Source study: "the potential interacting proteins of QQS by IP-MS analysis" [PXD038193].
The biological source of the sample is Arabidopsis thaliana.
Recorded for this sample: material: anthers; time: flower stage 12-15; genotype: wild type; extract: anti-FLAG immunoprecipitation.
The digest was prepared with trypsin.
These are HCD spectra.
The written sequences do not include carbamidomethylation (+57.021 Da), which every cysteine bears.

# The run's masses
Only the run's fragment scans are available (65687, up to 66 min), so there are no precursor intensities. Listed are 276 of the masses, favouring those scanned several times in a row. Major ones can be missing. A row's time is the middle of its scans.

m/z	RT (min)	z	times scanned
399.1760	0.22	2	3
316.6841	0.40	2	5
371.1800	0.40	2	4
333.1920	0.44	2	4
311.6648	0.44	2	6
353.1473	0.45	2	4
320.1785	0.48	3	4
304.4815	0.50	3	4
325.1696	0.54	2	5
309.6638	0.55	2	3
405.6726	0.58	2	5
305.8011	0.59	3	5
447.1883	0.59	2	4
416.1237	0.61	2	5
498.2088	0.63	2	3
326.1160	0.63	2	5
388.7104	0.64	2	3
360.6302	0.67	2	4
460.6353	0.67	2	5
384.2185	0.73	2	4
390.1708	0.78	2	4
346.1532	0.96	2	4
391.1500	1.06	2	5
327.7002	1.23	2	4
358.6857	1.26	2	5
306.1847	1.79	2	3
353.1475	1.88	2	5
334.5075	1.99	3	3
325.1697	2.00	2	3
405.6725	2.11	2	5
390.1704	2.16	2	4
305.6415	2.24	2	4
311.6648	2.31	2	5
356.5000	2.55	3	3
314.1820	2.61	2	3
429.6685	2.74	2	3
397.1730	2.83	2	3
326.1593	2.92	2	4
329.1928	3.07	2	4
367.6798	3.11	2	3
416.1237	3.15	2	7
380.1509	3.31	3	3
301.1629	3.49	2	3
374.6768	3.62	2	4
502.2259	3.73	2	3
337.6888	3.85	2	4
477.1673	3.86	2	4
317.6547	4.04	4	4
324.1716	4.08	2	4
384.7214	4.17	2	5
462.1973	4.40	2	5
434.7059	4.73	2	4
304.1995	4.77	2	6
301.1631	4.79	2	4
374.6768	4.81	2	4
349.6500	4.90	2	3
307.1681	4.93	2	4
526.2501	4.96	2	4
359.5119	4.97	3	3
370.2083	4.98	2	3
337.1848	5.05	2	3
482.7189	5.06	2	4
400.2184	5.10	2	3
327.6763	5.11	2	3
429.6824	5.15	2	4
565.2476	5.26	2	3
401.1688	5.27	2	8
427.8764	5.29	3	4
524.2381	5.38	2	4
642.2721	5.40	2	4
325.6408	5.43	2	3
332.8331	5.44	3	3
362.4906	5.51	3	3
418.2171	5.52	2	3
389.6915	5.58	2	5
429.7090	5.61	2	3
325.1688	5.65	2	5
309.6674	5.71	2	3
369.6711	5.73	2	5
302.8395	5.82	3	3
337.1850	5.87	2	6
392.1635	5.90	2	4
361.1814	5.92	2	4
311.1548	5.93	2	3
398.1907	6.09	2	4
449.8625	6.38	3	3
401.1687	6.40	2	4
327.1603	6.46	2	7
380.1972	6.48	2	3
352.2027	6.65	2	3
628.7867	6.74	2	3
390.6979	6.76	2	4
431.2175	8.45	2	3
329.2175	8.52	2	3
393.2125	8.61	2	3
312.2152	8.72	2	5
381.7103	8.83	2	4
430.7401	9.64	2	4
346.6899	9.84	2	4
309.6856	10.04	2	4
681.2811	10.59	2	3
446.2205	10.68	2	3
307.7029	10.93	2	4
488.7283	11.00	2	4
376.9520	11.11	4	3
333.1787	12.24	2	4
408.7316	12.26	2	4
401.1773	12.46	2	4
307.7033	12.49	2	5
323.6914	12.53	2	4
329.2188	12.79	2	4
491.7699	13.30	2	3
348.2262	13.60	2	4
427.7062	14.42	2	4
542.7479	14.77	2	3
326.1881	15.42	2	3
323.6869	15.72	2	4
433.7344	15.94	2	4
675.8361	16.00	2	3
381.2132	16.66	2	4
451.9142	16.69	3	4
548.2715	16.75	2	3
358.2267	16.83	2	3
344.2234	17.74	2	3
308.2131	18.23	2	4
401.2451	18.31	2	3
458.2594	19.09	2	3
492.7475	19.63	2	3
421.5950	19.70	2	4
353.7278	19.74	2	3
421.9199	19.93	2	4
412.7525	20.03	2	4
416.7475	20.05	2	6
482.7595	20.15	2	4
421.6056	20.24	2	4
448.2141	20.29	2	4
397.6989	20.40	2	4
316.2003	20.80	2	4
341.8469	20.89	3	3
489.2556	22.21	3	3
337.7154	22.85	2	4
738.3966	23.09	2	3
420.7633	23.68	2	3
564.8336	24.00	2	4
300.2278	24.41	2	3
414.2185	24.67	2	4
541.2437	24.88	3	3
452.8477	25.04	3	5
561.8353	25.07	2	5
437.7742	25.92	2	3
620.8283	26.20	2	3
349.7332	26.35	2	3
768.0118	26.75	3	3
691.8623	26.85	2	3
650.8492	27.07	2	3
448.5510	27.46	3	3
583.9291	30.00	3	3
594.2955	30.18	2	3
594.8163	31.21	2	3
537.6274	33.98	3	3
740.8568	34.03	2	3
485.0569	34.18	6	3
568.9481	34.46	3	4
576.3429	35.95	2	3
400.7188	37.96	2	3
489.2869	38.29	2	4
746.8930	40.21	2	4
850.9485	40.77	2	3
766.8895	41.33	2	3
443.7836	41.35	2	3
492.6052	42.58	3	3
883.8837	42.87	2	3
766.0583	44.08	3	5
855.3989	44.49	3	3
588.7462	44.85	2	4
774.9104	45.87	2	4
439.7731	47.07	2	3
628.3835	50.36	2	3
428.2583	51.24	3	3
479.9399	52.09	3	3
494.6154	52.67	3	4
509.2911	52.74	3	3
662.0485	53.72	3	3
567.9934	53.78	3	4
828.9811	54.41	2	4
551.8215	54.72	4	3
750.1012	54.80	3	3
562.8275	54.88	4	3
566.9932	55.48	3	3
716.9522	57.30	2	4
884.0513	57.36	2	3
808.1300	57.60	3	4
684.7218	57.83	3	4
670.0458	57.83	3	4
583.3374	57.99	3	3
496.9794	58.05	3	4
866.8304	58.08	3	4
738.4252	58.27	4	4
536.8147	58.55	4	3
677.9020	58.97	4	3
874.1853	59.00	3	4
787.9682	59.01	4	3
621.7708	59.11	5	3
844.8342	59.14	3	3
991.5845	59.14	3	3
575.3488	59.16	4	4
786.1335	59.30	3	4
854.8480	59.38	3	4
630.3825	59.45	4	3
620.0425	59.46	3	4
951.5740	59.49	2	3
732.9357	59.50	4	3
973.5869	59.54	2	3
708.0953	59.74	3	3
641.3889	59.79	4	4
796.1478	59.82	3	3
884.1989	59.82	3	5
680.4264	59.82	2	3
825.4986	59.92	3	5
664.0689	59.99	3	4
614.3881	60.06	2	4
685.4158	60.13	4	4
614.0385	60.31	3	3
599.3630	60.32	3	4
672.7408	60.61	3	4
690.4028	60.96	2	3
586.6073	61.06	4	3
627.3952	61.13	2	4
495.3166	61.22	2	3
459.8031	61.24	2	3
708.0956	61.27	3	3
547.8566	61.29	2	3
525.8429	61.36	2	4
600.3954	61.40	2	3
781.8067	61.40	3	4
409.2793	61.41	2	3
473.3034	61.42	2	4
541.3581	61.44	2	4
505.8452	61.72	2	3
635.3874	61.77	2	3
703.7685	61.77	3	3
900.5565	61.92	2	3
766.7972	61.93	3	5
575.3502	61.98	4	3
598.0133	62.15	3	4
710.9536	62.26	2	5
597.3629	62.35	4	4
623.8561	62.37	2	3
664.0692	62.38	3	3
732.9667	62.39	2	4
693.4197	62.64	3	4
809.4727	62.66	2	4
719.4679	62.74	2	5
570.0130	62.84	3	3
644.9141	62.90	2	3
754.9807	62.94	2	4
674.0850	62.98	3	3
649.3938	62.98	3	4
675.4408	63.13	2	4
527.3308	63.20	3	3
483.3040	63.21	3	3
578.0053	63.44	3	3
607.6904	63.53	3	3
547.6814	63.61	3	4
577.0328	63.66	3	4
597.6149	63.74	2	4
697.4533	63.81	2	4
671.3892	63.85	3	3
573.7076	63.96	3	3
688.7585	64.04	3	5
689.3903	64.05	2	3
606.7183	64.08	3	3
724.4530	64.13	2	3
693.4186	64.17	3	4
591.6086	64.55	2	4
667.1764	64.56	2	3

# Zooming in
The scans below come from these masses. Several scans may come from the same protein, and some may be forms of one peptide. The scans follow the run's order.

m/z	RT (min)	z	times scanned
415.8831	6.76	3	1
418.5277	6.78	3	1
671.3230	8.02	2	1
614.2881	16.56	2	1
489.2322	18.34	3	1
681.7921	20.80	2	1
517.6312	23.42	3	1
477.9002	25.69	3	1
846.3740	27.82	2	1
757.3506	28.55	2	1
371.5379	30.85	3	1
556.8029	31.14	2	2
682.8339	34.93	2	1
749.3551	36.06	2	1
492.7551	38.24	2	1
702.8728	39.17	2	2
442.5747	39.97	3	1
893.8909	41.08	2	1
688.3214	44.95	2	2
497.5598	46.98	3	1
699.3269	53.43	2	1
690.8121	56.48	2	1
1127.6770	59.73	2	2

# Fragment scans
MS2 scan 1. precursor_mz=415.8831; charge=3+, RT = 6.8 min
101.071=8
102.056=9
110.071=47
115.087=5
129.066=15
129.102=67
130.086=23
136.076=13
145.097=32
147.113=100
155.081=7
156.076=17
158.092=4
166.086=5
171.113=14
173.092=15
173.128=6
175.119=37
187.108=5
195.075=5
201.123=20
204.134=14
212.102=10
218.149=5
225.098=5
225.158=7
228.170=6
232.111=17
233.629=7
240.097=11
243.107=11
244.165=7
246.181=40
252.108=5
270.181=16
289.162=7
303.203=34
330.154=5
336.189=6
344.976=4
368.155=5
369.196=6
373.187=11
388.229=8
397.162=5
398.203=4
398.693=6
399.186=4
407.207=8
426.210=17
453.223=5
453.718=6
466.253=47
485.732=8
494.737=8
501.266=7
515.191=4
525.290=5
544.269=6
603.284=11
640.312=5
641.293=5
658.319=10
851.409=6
Match: LSYKNDHVNR
Assignment confidence: 99%
Source protein: PUM13 (AXX17_At5g41030, A0A178UQS3)
Ions assigned:
immonium H: 110.071
immonium Y: 136.076
y1-NH3: 158.092
a2: 173.128
y1: 175.119
b2: 201.123
y2: 289.162
a3: 336.189
y3: 388.229
y4: 525.290
y5: 640.312

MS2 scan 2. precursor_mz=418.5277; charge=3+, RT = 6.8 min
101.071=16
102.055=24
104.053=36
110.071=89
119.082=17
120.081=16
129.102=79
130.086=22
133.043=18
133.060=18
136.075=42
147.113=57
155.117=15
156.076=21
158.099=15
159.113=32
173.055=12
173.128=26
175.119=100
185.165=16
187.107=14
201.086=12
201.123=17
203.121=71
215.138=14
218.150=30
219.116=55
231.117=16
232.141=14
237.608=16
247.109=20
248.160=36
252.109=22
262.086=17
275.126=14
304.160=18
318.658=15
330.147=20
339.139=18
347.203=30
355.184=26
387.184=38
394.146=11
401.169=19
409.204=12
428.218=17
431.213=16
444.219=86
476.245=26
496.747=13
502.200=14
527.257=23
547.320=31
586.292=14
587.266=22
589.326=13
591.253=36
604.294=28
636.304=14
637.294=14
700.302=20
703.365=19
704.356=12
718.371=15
Match: TCHHELETAR
Assignment confidence: 99%
Source protein: Xylose isomerase (XYLA, Q9FKK7)
Ions assigned:
immonium E: 102.055
immonium H: 110.071
immonium C(cam): 133.043
y1: 175.119
b2: 262.086
y3: 347.203
y7^2: 428.218
y4: 476.245
y8^2: 496.747
y5: 589.326
y6: 718.371

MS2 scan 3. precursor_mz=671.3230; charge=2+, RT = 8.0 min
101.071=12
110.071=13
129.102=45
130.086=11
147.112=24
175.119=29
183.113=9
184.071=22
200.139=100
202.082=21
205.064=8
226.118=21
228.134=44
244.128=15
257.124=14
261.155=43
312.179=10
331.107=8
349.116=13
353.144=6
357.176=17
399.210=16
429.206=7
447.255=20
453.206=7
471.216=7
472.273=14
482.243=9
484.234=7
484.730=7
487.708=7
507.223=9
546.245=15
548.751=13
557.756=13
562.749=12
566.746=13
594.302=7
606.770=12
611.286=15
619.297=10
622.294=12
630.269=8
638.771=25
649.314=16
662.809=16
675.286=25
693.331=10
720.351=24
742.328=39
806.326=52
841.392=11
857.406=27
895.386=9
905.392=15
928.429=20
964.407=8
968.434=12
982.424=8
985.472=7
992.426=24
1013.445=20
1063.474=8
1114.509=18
Match: NIEQHASDSVNK
Assignment confidence: 99%
Source protein: Ras-related protein RABE1a (RABE1A, O24466) (or a close relative)
Ions assigned:
immonium Q: 101.071
immonium H: 110.071
y1-H2O: 129.102
y1-NH3: 130.086
y1: 147.112
a2: 200.139
b2: 228.134
y2-NH3: 244.128
y2: 261.155
b3: 357.176
y8^2: 429.206
y4: 447.255
y9-H2O^2: 484.234
y10-H2O^2: 548.751
y10^2: 557.756
a5: 594.302
b5: 622.294
y6: 649.314
p-NH3^2: 662.809
b6: 693.331
y7: 720.351
y8: 857.406
b8: 895.386
b9-H2O: 964.407
y9-NH3: 968.434
b9: 982.424
y9: 985.472
b10-H2O: 1063.474
y10: 1114.509

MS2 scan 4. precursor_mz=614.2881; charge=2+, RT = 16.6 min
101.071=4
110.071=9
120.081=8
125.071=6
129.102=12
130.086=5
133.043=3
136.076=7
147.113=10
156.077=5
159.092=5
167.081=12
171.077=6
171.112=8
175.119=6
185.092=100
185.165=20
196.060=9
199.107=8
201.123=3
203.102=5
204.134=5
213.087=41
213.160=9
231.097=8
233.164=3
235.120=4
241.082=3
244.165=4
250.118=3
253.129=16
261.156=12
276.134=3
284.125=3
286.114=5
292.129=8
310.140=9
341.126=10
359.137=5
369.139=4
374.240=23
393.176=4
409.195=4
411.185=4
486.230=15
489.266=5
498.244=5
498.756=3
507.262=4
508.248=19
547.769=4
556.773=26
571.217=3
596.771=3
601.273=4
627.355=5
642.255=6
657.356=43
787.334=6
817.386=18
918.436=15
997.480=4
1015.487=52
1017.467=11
Match: DPPTCPADLGGK
Assignment confidence: 99%
Source protein: Xylose isomerase (XYLA, Q9FKK7)
Ions assigned:
y1-H2O: 129.102
y1-NH3: 130.086
immonium C(cam): 133.043
y1: 147.113
internal LG: 171.112
a2: 185.092
internal PT: 199.107
y2: 204.134
b2: 213.087
y3: 261.156
internal PAD: 284.125
b3-H2O: 292.129
b3: 310.140
internal PTC-H2O: 341.126
internal PTC: 359.137
y4: 374.240
b4-H2O: 393.176
y8^2: 409.195
b4: 411.185
y5: 489.266
y10^2: 508.248
y11-H2O^2: 547.769
y11^2: 556.773
b5: 571.217
internal PTCPAD: 642.255
y7: 657.356
y8: 817.386
y9: 918.436
y10-H2O: 997.480
y10: 1015.487

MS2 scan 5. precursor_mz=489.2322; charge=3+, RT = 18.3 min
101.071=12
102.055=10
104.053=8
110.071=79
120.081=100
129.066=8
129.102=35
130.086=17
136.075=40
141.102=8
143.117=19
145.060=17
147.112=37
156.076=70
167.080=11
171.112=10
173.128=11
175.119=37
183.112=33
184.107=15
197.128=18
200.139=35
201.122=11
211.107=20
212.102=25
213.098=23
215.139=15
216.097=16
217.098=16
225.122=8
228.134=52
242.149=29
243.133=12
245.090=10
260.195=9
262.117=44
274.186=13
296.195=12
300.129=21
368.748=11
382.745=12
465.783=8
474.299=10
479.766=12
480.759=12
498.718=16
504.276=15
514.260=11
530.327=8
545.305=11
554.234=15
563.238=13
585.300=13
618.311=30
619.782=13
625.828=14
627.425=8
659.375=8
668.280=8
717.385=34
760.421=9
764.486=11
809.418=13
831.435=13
Match: LNIECNHATLSGH
Assignment confidence: 99%
Source protein: Xylose isomerase (XYLA, Q9FKK7)
Ions assigned:
immonium E: 102.055
immonium H: 110.071
y1: 156.076
a2: 200.139
b2-NH3: 211.107
y2: 213.098
b2: 228.134
y3: 300.129
y9^2: 498.718
y5: 514.260
y10-H2O^2: 554.234
y10^2: 563.238
y6: 585.300
y11^2: 619.782

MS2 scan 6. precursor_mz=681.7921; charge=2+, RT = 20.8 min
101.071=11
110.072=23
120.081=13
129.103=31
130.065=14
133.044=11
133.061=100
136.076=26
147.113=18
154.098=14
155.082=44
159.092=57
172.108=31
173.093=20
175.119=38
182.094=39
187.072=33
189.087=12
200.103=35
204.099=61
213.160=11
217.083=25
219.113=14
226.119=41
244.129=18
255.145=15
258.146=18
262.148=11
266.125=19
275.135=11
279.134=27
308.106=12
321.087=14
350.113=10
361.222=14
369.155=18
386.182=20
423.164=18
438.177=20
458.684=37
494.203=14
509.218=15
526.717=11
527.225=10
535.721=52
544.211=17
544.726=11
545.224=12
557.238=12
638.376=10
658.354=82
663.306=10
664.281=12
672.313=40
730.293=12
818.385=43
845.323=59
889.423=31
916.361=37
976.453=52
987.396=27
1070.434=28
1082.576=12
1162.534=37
Match: HQYDWDAATAAN
Assignment confidence: 99%
Source protein: Xylose isomerase (XYLA, Q9FKK7)
Ions assigned:
immonium Q: 101.071
immonium H: 110.072
y1: 133.061
immonium Y: 136.076
immonium W: 159.092
y2-NH3: 187.072
y2: 204.099
internal AAT-H2O: 226.119
internal AAT: 244.129
b2: 266.125
y3: 275.135
b6^2: 423.164
b7^2: 458.684
b8^2: 494.203
b9-H2O^2: 535.721
b4: 544.211
b9^2: 544.726
b9^2 M+1: 545.224
b5: 730.293
b6: 845.323
b7: 916.361
b8: 987.396
b9-H2O: 1070.434

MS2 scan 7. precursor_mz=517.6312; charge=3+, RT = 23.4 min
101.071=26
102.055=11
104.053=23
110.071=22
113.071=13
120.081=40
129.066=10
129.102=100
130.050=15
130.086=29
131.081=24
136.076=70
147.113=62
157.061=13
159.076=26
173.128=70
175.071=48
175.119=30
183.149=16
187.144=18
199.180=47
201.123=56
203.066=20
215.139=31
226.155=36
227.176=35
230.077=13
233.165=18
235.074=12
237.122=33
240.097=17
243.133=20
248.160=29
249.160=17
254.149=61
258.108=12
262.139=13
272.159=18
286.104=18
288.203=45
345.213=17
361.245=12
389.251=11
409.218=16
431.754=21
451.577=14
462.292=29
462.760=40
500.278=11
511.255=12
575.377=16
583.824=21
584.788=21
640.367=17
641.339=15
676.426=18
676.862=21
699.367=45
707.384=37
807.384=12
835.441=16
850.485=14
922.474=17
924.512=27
Match: GTLLIEPKPQEPTK
Assignment confidence: 99%
Source protein: Xylose isomerase (XYLA, Q9FKK7)
Ions assigned:
immonium Q: 101.071
immonium E: 102.055
y1-H2O: 129.102
y1-NH3: 130.086
a2: 131.081
y1: 147.113
b2: 159.076
y2: 248.160
b3-H2O: 254.149
b3: 272.159
y3: 345.213
y8^2: 462.760
y10^2: 583.824
y11^2: 640.367
y6: 699.367
y8: 924.512
Probable co-eluting peptide: LSQGNFTLR (2+), giving y1 175.119, b2 201.123, y2 288.203, y3 389.251, y6 707.384, y7 835.441, y8 922.474

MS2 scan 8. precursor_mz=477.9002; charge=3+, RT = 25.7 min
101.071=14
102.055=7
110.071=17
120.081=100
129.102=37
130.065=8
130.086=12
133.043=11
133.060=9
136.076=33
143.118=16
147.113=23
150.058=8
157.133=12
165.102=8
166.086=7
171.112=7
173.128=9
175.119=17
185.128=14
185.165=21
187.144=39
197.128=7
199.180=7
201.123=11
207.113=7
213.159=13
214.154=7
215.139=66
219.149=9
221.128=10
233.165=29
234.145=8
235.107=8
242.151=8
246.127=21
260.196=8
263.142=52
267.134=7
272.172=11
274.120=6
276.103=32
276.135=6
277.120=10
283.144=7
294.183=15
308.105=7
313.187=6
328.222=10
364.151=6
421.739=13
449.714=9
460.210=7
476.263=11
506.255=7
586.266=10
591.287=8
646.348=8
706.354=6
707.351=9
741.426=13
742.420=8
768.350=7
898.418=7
Match: VLASYCFDESIK
Assignment confidence: 85%
Lower-ranked matches: none of these, 15%
Ions assigned:
immonium E: 102.055
immonium F: 120.081
y1-H2O: 129.102
y1-NH3: 130.086
immonium C(cam): 133.043
immonium Y: 136.076
y1: 147.113
a2: 185.165
b2: 213.159
y2: 260.196

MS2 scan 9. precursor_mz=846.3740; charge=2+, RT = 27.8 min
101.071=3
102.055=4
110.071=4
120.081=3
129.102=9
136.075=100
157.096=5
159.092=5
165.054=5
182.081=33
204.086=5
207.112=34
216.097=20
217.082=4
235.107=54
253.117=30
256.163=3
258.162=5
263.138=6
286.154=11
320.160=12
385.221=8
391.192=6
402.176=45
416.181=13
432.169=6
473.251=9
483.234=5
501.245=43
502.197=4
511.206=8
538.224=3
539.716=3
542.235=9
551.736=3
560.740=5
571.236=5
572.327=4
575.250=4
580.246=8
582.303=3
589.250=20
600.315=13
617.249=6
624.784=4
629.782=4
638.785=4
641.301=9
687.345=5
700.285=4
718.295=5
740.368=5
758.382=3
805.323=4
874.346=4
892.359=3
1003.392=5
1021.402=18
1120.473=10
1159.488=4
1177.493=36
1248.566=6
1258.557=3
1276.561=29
Match: YMHGGATSSEVGVYAY
Assignment confidence: 99%
Source protein: Xylose isomerase (XYLA, Q9FKK7)
Ions assigned:
immonium E: 102.055
immonium H: 110.071
internal VG-CO: 129.102
immonium Y: 136.075
internal VG: 157.096
y1: 182.081
internal SE: 217.082
y2-H2O: 235.107
y2: 253.117
internal VGV: 256.163
internal VY: 263.138
internal GVY: 320.160
y3: 416.181
b3: 432.169
b10-H2O^2: 502.197
b10^2: 511.206
b11-H2O^2: 551.736
b11^2: 560.740
b12-H2O^2: 580.246
b12^2: 589.250
b6: 617.249
b13-H2O^2: 629.782
b13^2: 638.785
b7-H2O: 700.285
b7: 718.295
b8: 805.323
b9-H2O: 874.346
b9: 892.359
b10-H2O: 1003.392
b10: 1021.402
b11: 1120.473
b12-H2O: 1159.488
b12: 1177.493
a13: 1248.566
b13-H2O: 1258.557
b13: 1276.561

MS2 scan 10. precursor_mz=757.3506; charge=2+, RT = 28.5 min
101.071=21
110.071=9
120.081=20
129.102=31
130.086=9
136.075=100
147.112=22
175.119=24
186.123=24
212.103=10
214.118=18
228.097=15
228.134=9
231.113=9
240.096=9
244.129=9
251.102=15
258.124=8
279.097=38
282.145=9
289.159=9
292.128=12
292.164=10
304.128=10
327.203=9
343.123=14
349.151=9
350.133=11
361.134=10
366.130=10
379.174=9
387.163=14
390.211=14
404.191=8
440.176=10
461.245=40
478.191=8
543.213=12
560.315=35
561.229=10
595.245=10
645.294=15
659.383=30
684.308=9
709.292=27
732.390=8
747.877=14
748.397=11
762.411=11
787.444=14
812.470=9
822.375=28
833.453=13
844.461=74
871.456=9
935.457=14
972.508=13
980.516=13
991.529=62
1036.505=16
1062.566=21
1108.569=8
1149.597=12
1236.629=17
Match: EGYQTLLNTDM[Oxidation]GR
Assignment confidence: 99%
Source protein: Xylose isomerase (XYLA, Q9FKK7)
Ions assigned:
immonium Q: 101.071
immonium Y: 136.075
y1: 175.119
internal GYQ: 349.151
b3: 350.133
y3: 379.174
b4: 478.191
b5-H2O: 561.229
y5: 595.245
y6-CH4SO: 645.294
y12-NH3^2: 684.308
y6: 709.292
y7: 822.375
y8-CH4SO: 871.456
y8: 935.457
y9-CH4SO: 972.508
y9: 1036.505
Probable co-eluting peptide: YDSSAFGQVVATNR (2+), giving b2 279.097, y2 289.159, b3 366.130, y4 461.245, y5 560.315, y6 659.383, y7 787.444, y8 844.461, y9 991.529, y10 1062.566, y11 1149.597, y12 1236.629

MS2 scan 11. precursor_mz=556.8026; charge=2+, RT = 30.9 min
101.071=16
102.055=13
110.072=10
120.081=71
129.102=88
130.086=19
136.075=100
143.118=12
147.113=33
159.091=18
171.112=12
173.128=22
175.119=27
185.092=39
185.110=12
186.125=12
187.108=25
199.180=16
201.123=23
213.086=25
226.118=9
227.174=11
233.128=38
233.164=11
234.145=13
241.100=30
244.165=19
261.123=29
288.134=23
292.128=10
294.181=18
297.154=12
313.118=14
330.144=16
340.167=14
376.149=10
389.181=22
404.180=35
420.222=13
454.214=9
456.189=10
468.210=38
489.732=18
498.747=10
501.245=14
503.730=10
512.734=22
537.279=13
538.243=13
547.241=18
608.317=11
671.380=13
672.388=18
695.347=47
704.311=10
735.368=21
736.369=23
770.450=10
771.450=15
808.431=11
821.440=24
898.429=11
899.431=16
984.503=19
Match: KYGLIDEFK
Assignment confidence: 99%
Source protein: Xylose isomerase (XYLA, Q9FKK7)
Ions assigned:
immonium E: 102.055
immonium F: 120.081
y1-H2O: 129.102
y1-NH3: 130.086
immonium Y: 136.075
y1: 147.113
y2: 294.181
y7: 821.440
y8: 984.503
Probable co-eluting peptide: DPYSIDWSK (2+), giving b2 213.086, y2 234.145, b3 376.149, y3 420.222, y6 735.368, y7 898.429

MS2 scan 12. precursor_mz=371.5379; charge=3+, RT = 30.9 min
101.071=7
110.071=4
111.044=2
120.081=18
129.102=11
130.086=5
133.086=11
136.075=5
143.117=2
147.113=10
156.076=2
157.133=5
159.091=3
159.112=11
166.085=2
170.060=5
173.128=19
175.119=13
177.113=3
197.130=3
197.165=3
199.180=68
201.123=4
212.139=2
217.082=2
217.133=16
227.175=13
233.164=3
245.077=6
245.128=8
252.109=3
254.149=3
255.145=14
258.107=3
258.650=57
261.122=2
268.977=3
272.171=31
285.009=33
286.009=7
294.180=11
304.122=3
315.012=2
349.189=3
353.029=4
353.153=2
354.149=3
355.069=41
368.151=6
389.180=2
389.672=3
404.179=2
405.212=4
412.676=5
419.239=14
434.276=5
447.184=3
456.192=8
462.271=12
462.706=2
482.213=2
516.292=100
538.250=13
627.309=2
Match: KYGLIDEFK
Assignment confidence: 90%
Source protein: Xylose isomerase (XYLA, Q9FKK7)
Ions assigned:
immonium F: 120.081
y1-H2O: 129.102
y1-NH3: 130.086
immonium Y: 136.075
y1: 147.113
y2: 294.180
b3: 349.189
y3-H2O: 405.212
a4: 434.276
b4: 462.271
y4: 538.250

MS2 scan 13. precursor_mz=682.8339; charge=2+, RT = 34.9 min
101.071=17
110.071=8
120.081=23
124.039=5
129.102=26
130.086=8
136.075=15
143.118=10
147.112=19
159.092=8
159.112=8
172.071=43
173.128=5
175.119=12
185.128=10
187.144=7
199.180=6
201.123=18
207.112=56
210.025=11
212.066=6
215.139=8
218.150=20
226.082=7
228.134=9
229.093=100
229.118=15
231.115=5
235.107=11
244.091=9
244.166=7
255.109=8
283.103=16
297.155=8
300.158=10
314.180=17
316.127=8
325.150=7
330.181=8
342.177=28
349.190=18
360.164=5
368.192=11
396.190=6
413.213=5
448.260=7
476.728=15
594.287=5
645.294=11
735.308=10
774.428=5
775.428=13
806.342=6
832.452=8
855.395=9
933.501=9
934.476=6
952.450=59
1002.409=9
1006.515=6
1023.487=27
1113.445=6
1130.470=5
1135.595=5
Match: NGGIAPGGFNFDAK
Assignment confidence: 99%
Source protein: Xylose isomerase (XYLA, Q9FKK7)
Ions assigned:
immonium F: 120.081
y1-H2O: 129.102
y1-NH3: 130.086
y1: 147.112
b2: 172.071
internal IA: 185.128
y2-NH3: 201.123
b3-NH3: 212.066
y2: 218.150
internal GGI: 228.134
b3: 229.093
a4: 314.180
b4-NH3: 325.150
b4: 342.177
b5-NH3: 396.190
b5: 413.213
y9^2: 476.728
y5: 594.287
y8: 855.395
y9: 952.450
y10: 1023.487

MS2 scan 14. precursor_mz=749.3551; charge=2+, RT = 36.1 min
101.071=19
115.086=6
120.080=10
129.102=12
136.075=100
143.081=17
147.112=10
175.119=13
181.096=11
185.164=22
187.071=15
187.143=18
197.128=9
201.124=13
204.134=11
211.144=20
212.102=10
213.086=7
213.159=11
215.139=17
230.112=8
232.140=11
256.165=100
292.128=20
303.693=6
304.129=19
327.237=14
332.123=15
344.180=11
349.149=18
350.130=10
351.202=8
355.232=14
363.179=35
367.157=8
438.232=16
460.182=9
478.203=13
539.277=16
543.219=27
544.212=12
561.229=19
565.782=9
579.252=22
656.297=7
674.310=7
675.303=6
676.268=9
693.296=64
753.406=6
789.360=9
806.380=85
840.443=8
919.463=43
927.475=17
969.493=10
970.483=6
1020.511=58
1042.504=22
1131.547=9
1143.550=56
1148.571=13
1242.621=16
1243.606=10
Relative to scan 10, the neutral mass is about 15.99 Da lighter. Recurring here: scan 10's b3 and y1. Shifted by that mass: that scan's y3 to 363.179, y6 to 693.296, y7 to 806.380.
Match: EGYQTLLNTDMGR
Assignment confidence: 99%
Source protein: Xylose isomerase (XYLA, Q9FKK7)
Ions assigned:
immonium Q: 101.071
immonium Y: 136.075
y1: 175.119
b2: 187.071
internal TL-CO: 187.143
internal TL-H2O: 197.128
internal QT-H2O: 212.102
internal TL: 215.139
internal QT: 230.112
y2: 232.140
internal YQ: 292.128
b3-H2O: 332.123
internal GYQ: 349.149
b3: 350.130
y3: 363.179
b4-H2O: 460.182
y4: 478.203
b5-H2O: 561.229
y10-H2O^2: 565.782
b6-H2O: 674.310
b6-NH3: 675.303
y6-NH3: 676.268
y6: 693.296
y7-NH3: 789.360
y7: 806.380
y10-NH3: 1131.547
y10: 1148.571

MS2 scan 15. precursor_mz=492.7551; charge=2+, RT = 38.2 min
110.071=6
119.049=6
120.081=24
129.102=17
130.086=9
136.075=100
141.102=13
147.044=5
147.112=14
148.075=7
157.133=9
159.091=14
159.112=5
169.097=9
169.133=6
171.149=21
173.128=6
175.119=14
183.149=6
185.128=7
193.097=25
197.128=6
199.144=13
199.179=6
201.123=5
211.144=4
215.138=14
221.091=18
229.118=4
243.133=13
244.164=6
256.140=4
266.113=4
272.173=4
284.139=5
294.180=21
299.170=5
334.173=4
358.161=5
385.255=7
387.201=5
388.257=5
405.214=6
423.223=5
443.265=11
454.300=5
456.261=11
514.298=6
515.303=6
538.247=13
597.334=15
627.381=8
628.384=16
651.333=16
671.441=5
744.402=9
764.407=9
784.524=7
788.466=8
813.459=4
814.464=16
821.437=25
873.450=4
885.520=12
Relative to scan 11, the neutral mass is about 128.09 Da lighter. The peaks in common include that scan's y1, y2 and y7.
Match: YGLIDEFK
Assignment confidence: 99%
Source protein: Xylose isomerase (XYLA, Q9FKK7)
Ions assigned:
immonium F: 120.081
y1-H2O: 129.102
y1-NH3: 130.086
immonium Y: 136.075
y1: 147.112
a2: 193.097
internal ID-CO: 201.123
b2: 221.091
internal ID: 229.118
y2: 294.180
b3: 334.173
internal IDE: 358.161
y3-H2O: 405.214
y3: 423.223
y4: 538.247
y5: 651.333
y7: 821.437
Probable co-eluting peptide: APWLEPLR (2+), giving b2 169.097, y1 175.119, y3 385.255, y4 514.298, y5 627.381, y6 813.459

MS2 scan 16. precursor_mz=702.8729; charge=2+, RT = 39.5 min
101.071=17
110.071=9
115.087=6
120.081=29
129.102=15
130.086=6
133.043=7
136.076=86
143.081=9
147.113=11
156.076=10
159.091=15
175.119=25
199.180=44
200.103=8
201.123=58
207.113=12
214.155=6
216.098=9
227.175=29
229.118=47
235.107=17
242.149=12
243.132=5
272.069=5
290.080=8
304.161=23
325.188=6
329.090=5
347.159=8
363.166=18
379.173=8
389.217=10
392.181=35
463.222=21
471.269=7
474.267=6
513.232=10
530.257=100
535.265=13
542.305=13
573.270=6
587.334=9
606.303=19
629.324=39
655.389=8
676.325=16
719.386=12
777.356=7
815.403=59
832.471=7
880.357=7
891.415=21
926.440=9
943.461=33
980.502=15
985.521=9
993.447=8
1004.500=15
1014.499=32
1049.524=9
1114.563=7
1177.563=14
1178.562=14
Match: LLEGCLIAGVGM[Oxidation]R
Assignment confidence: 99%
Source protein: NADH dehydrogenase [ubiquinone] flavoprotein 1, mitochondrial (At5g08530, Q9FNN5)
Ions assigned:
immonium C(cam): 133.043
y1: 175.119
a2: 199.180
b2: 227.175
y3: 379.173
y5-CH4SO: 471.269
y5: 535.265
y6-CH4SO: 542.305
b5: 573.270
y6: 606.303
y7-CH4SO: 655.389
y7: 719.386
y8: 832.471
y10-CH4SO: 985.521
y10: 1049.524
y11-CH4SO: 1114.563
y11: 1178.562
Probable co-eluting peptide: DIYAQWVPEER (2+), giving b2 229.118, y2 304.161, b3 392.181, y4 530.257, y5 629.324, b6 777.356, y6 815.403, y7 943.461, y8 1014.499, y9 1177.563

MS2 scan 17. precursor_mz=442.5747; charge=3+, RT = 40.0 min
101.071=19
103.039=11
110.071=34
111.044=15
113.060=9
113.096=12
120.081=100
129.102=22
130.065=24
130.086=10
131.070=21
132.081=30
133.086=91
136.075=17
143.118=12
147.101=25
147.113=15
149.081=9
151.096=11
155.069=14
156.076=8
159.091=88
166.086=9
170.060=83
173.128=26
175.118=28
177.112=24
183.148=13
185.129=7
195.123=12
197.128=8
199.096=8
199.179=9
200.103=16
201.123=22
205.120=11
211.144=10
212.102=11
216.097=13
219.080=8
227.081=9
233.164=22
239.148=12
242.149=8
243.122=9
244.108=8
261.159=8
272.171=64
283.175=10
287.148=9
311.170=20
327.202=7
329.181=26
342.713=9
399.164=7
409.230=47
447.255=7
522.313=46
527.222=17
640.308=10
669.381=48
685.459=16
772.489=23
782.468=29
Match: WGTAQLFLHPR
Assignment confidence: 99%
Source protein: Xylose isomerase (XYLA, Q9FKK7)
Ions assigned:
immonium Q: 101.071
immonium H: 110.071
immonium F: 120.081
immonium W: 159.091
y1: 175.118
y3^2: 205.120
b2: 244.108
y2: 272.171
y3: 409.230
y7-NH3^2: 447.255
y4: 522.313
b5-NH3: 527.222
b6-NH3: 640.308
y5: 669.381
y6: 782.468

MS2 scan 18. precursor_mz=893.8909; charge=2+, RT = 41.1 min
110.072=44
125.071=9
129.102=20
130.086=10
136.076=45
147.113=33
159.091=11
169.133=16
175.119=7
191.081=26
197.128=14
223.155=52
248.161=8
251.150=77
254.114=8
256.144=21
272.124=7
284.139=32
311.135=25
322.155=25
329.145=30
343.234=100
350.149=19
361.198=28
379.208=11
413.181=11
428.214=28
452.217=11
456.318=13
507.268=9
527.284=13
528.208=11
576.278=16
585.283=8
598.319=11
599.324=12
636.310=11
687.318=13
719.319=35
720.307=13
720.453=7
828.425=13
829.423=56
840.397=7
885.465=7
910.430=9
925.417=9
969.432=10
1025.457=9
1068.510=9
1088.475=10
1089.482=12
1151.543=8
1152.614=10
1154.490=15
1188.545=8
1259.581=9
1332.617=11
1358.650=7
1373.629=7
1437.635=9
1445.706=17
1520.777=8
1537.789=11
Match: YWPWEDGTNSVSM[Oxidation]AK
Assignment confidence: 90%
Source protein: Xylose isomerase (XYLA, Q9FKK7)
Ions assigned:
y1-H2O: 129.102
y1-NH3: 130.086
immonium Y: 136.076
y1: 147.113
immonium W: 159.091
a2: 322.155
b2: 350.149
y4: 452.217
y13-CH4SO^2: 687.318
y13^2: 719.319
y9: 910.430
y10: 1025.457
y11: 1154.490
y13-CH4SO: 1373.629
y13: 1437.635
Probable co-eluting peptide: HLQQEGFEVTYLPVK (2+), giving b2 251.150, y3 343.234, b3 379.208, y4 456.318, b4 507.268, b5 636.310, b7 840.397, b9 1068.510, b11 1332.617, b12 1445.706, y13 1537.789

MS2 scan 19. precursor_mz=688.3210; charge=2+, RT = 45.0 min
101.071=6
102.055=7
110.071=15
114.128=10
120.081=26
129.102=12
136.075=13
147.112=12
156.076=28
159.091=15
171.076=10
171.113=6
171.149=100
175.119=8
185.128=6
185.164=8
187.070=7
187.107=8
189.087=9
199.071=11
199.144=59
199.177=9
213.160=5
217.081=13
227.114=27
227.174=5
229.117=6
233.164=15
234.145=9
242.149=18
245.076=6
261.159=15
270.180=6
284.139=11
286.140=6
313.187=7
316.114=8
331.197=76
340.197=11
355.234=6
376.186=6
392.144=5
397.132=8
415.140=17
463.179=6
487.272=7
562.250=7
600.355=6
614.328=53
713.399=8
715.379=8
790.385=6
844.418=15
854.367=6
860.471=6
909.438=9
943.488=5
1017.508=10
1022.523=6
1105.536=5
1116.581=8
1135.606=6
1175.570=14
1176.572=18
Match: ESTDVEDLFIAH
Assignment confidence: 99%
Source protein: Xylose isomerase (XYLA, Q9FKK7)
Ions assigned:
a1: 102.055
immonium H: 110.071
immonium F: 120.081
y1: 156.076
a2: 189.087
b2-H2O: 199.071
b2: 217.081
y2: 227.114
y3: 340.197
internal DLF: 376.186
y5: 600.355
y6: 715.379
y7: 844.418
y8: 943.488

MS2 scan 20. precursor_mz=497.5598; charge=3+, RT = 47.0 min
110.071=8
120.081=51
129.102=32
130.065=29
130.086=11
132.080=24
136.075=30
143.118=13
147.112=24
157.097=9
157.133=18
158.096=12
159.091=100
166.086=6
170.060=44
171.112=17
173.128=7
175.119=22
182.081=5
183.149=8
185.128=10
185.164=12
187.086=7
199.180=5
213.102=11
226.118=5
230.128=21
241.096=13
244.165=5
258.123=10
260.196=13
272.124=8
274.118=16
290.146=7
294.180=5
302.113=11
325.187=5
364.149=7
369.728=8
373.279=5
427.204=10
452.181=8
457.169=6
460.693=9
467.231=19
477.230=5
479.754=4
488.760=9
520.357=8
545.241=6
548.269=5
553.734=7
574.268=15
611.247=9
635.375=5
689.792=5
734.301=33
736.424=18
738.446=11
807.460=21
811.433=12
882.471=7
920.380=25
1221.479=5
Match: LGVDWWCFHDR
Assignment confidence: 99%
Source protein: Xylose isomerase (XYLA, Q9FKK7)
Ions assigned:
immonium H: 110.071
immonium F: 120.081
a2: 143.118
immonium W: 159.091
b2: 171.112
y1: 175.119
internal GVD: 272.124
y2: 290.146
y3: 427.204
y6-NH3^2: 452.181
y6^2: 460.693
y7^2: 553.734
y4: 574.268
y8^2: 611.247
y5: 734.301
y6: 920.380
y8: 1221.479

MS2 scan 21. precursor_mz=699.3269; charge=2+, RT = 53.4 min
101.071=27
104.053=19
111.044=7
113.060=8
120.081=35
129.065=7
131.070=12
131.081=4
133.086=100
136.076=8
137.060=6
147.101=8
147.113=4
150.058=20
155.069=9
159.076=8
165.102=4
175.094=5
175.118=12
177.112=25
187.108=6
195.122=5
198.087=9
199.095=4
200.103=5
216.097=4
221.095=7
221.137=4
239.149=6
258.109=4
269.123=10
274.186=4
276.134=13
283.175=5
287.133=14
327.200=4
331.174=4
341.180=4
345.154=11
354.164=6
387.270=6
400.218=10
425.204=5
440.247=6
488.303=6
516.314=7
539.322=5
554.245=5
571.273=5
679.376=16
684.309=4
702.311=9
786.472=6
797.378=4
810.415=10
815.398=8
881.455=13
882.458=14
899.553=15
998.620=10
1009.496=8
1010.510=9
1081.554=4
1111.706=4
Match: QELAEMIFQSAM
Assignment confidence: 99%
Source protein: Xylose isomerase (XYLA, Q9FKK7)
Ions assigned:
a1: 101.071
immonium M: 104.053
immonium F: 120.081
y1: 150.058
y2: 221.095
b2: 258.109
b3-NH3: 354.164
b4-NH3: 425.204
b5-NH3: 554.245
b5: 571.273
b6-H2O: 684.309
b6: 702.311
b7-H2O: 797.378
b7: 815.398
Probable co-eluting peptide: ASQLVLNAIDILK (2+), giving y1 147.113, b2 159.076, b3 287.133, b4 400.218, y7 786.472, y8 899.553, y9 998.620, y10 1111.706

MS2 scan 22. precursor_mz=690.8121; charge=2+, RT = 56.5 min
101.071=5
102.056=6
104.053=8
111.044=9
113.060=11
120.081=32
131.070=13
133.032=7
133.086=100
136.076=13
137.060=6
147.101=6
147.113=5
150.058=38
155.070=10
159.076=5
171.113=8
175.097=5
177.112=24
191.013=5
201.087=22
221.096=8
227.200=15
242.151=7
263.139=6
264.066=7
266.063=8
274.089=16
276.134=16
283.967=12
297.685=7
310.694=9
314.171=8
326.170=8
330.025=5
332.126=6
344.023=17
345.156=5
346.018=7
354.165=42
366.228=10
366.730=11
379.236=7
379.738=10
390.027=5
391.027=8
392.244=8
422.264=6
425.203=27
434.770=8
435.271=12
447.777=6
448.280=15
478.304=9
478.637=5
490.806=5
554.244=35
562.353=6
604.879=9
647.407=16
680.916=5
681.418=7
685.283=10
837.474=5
Relative to scan 21, this peptide measures about 17.03 Da lighter. Recurring here: that scan's y1 and y2. Moved by the same mass: that scan's b5 to 554.244, b6 to 685.283.
Match: [Gln->pyro-Glu]-QELAEMIFQSAM
Assignment confidence: 99%
Source protein: Xylose isomerase (XYLA, Q9FKK7)
Ions assigned:
immonium Q: 101.071
immonium E: 102.056
immonium M: 104.053
immonium F: 120.081
y1: 150.058
y2: 221.096
internal ELA: 314.171
a3: 326.170
internal AEM: 332.126
b3: 354.165
b4: 425.203
b5: 554.244
b6: 685.283

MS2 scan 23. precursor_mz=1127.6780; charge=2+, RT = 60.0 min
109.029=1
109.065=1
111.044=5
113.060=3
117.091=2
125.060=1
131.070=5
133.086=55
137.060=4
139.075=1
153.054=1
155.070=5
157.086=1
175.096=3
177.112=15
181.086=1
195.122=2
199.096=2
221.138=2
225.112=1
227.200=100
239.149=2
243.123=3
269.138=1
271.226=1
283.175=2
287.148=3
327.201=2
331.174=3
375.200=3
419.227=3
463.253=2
Match: not identified

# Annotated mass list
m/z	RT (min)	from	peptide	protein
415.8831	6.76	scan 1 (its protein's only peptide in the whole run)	LSYKNDHVNR	PUM13 (A0A178UQS3) (rests on one peptide)
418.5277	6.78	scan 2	TCHHELETAR	XYLA
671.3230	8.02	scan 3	NIEQHASDSVNK	RABE1A (or a close relative)
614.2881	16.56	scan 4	DPPTCPADLGGK	XYLA
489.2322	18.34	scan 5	LNIECNHATLSGH	XYLA
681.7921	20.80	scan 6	HQYDWDAATAAN	XYLA
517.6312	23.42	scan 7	GTLLIEPKPQEPTK	XYLA
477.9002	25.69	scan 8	VLASYCFDESIK	-
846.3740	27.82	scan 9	YMHGGATSSEVGVYAY	XYLA
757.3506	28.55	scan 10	EGYQTLLNTDM[Oxidation]GR	XYLA
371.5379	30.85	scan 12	KYGLIDEFK	XYLA
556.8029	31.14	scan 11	KYGLIDEFK	XYLA
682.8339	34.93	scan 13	NGGIAPGGFNFDAK	XYLA
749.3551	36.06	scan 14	EGYQTLLNTDMGR	XYLA
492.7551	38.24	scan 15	YGLIDEFK	XYLA
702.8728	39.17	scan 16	LLEGCLIAGVGM[Oxidation]R	At5g08530
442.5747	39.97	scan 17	WGTAQLFLHPR	XYLA
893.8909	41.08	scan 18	YWPWEDGTNSVSM[Oxidation]AK	XYLA
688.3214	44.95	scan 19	ESTDVEDLFIAH	XYLA
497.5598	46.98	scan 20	LGVDWWCFHDR	XYLA
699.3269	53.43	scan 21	QELAEMIFQSAM	XYLA
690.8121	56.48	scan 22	[Gln->pyro-Glu]-QELAEMIFQSAM	XYLA
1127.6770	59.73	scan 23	unassigned	-

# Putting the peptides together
- Scans 2, 4, 5, 6, 7, 9, 10, 11, 12, 13, 14, 15, 17, 18, 19, 20, 21 and 22: 15 peptides of Xylose isomerase (XYLA, Q9FKK7). These scans cover residues 23-34, 107-121, 134-144, 180-206, 233-245, 268-293, 297-328, 369-382, 386-397 and 466-477 of its 477 residues.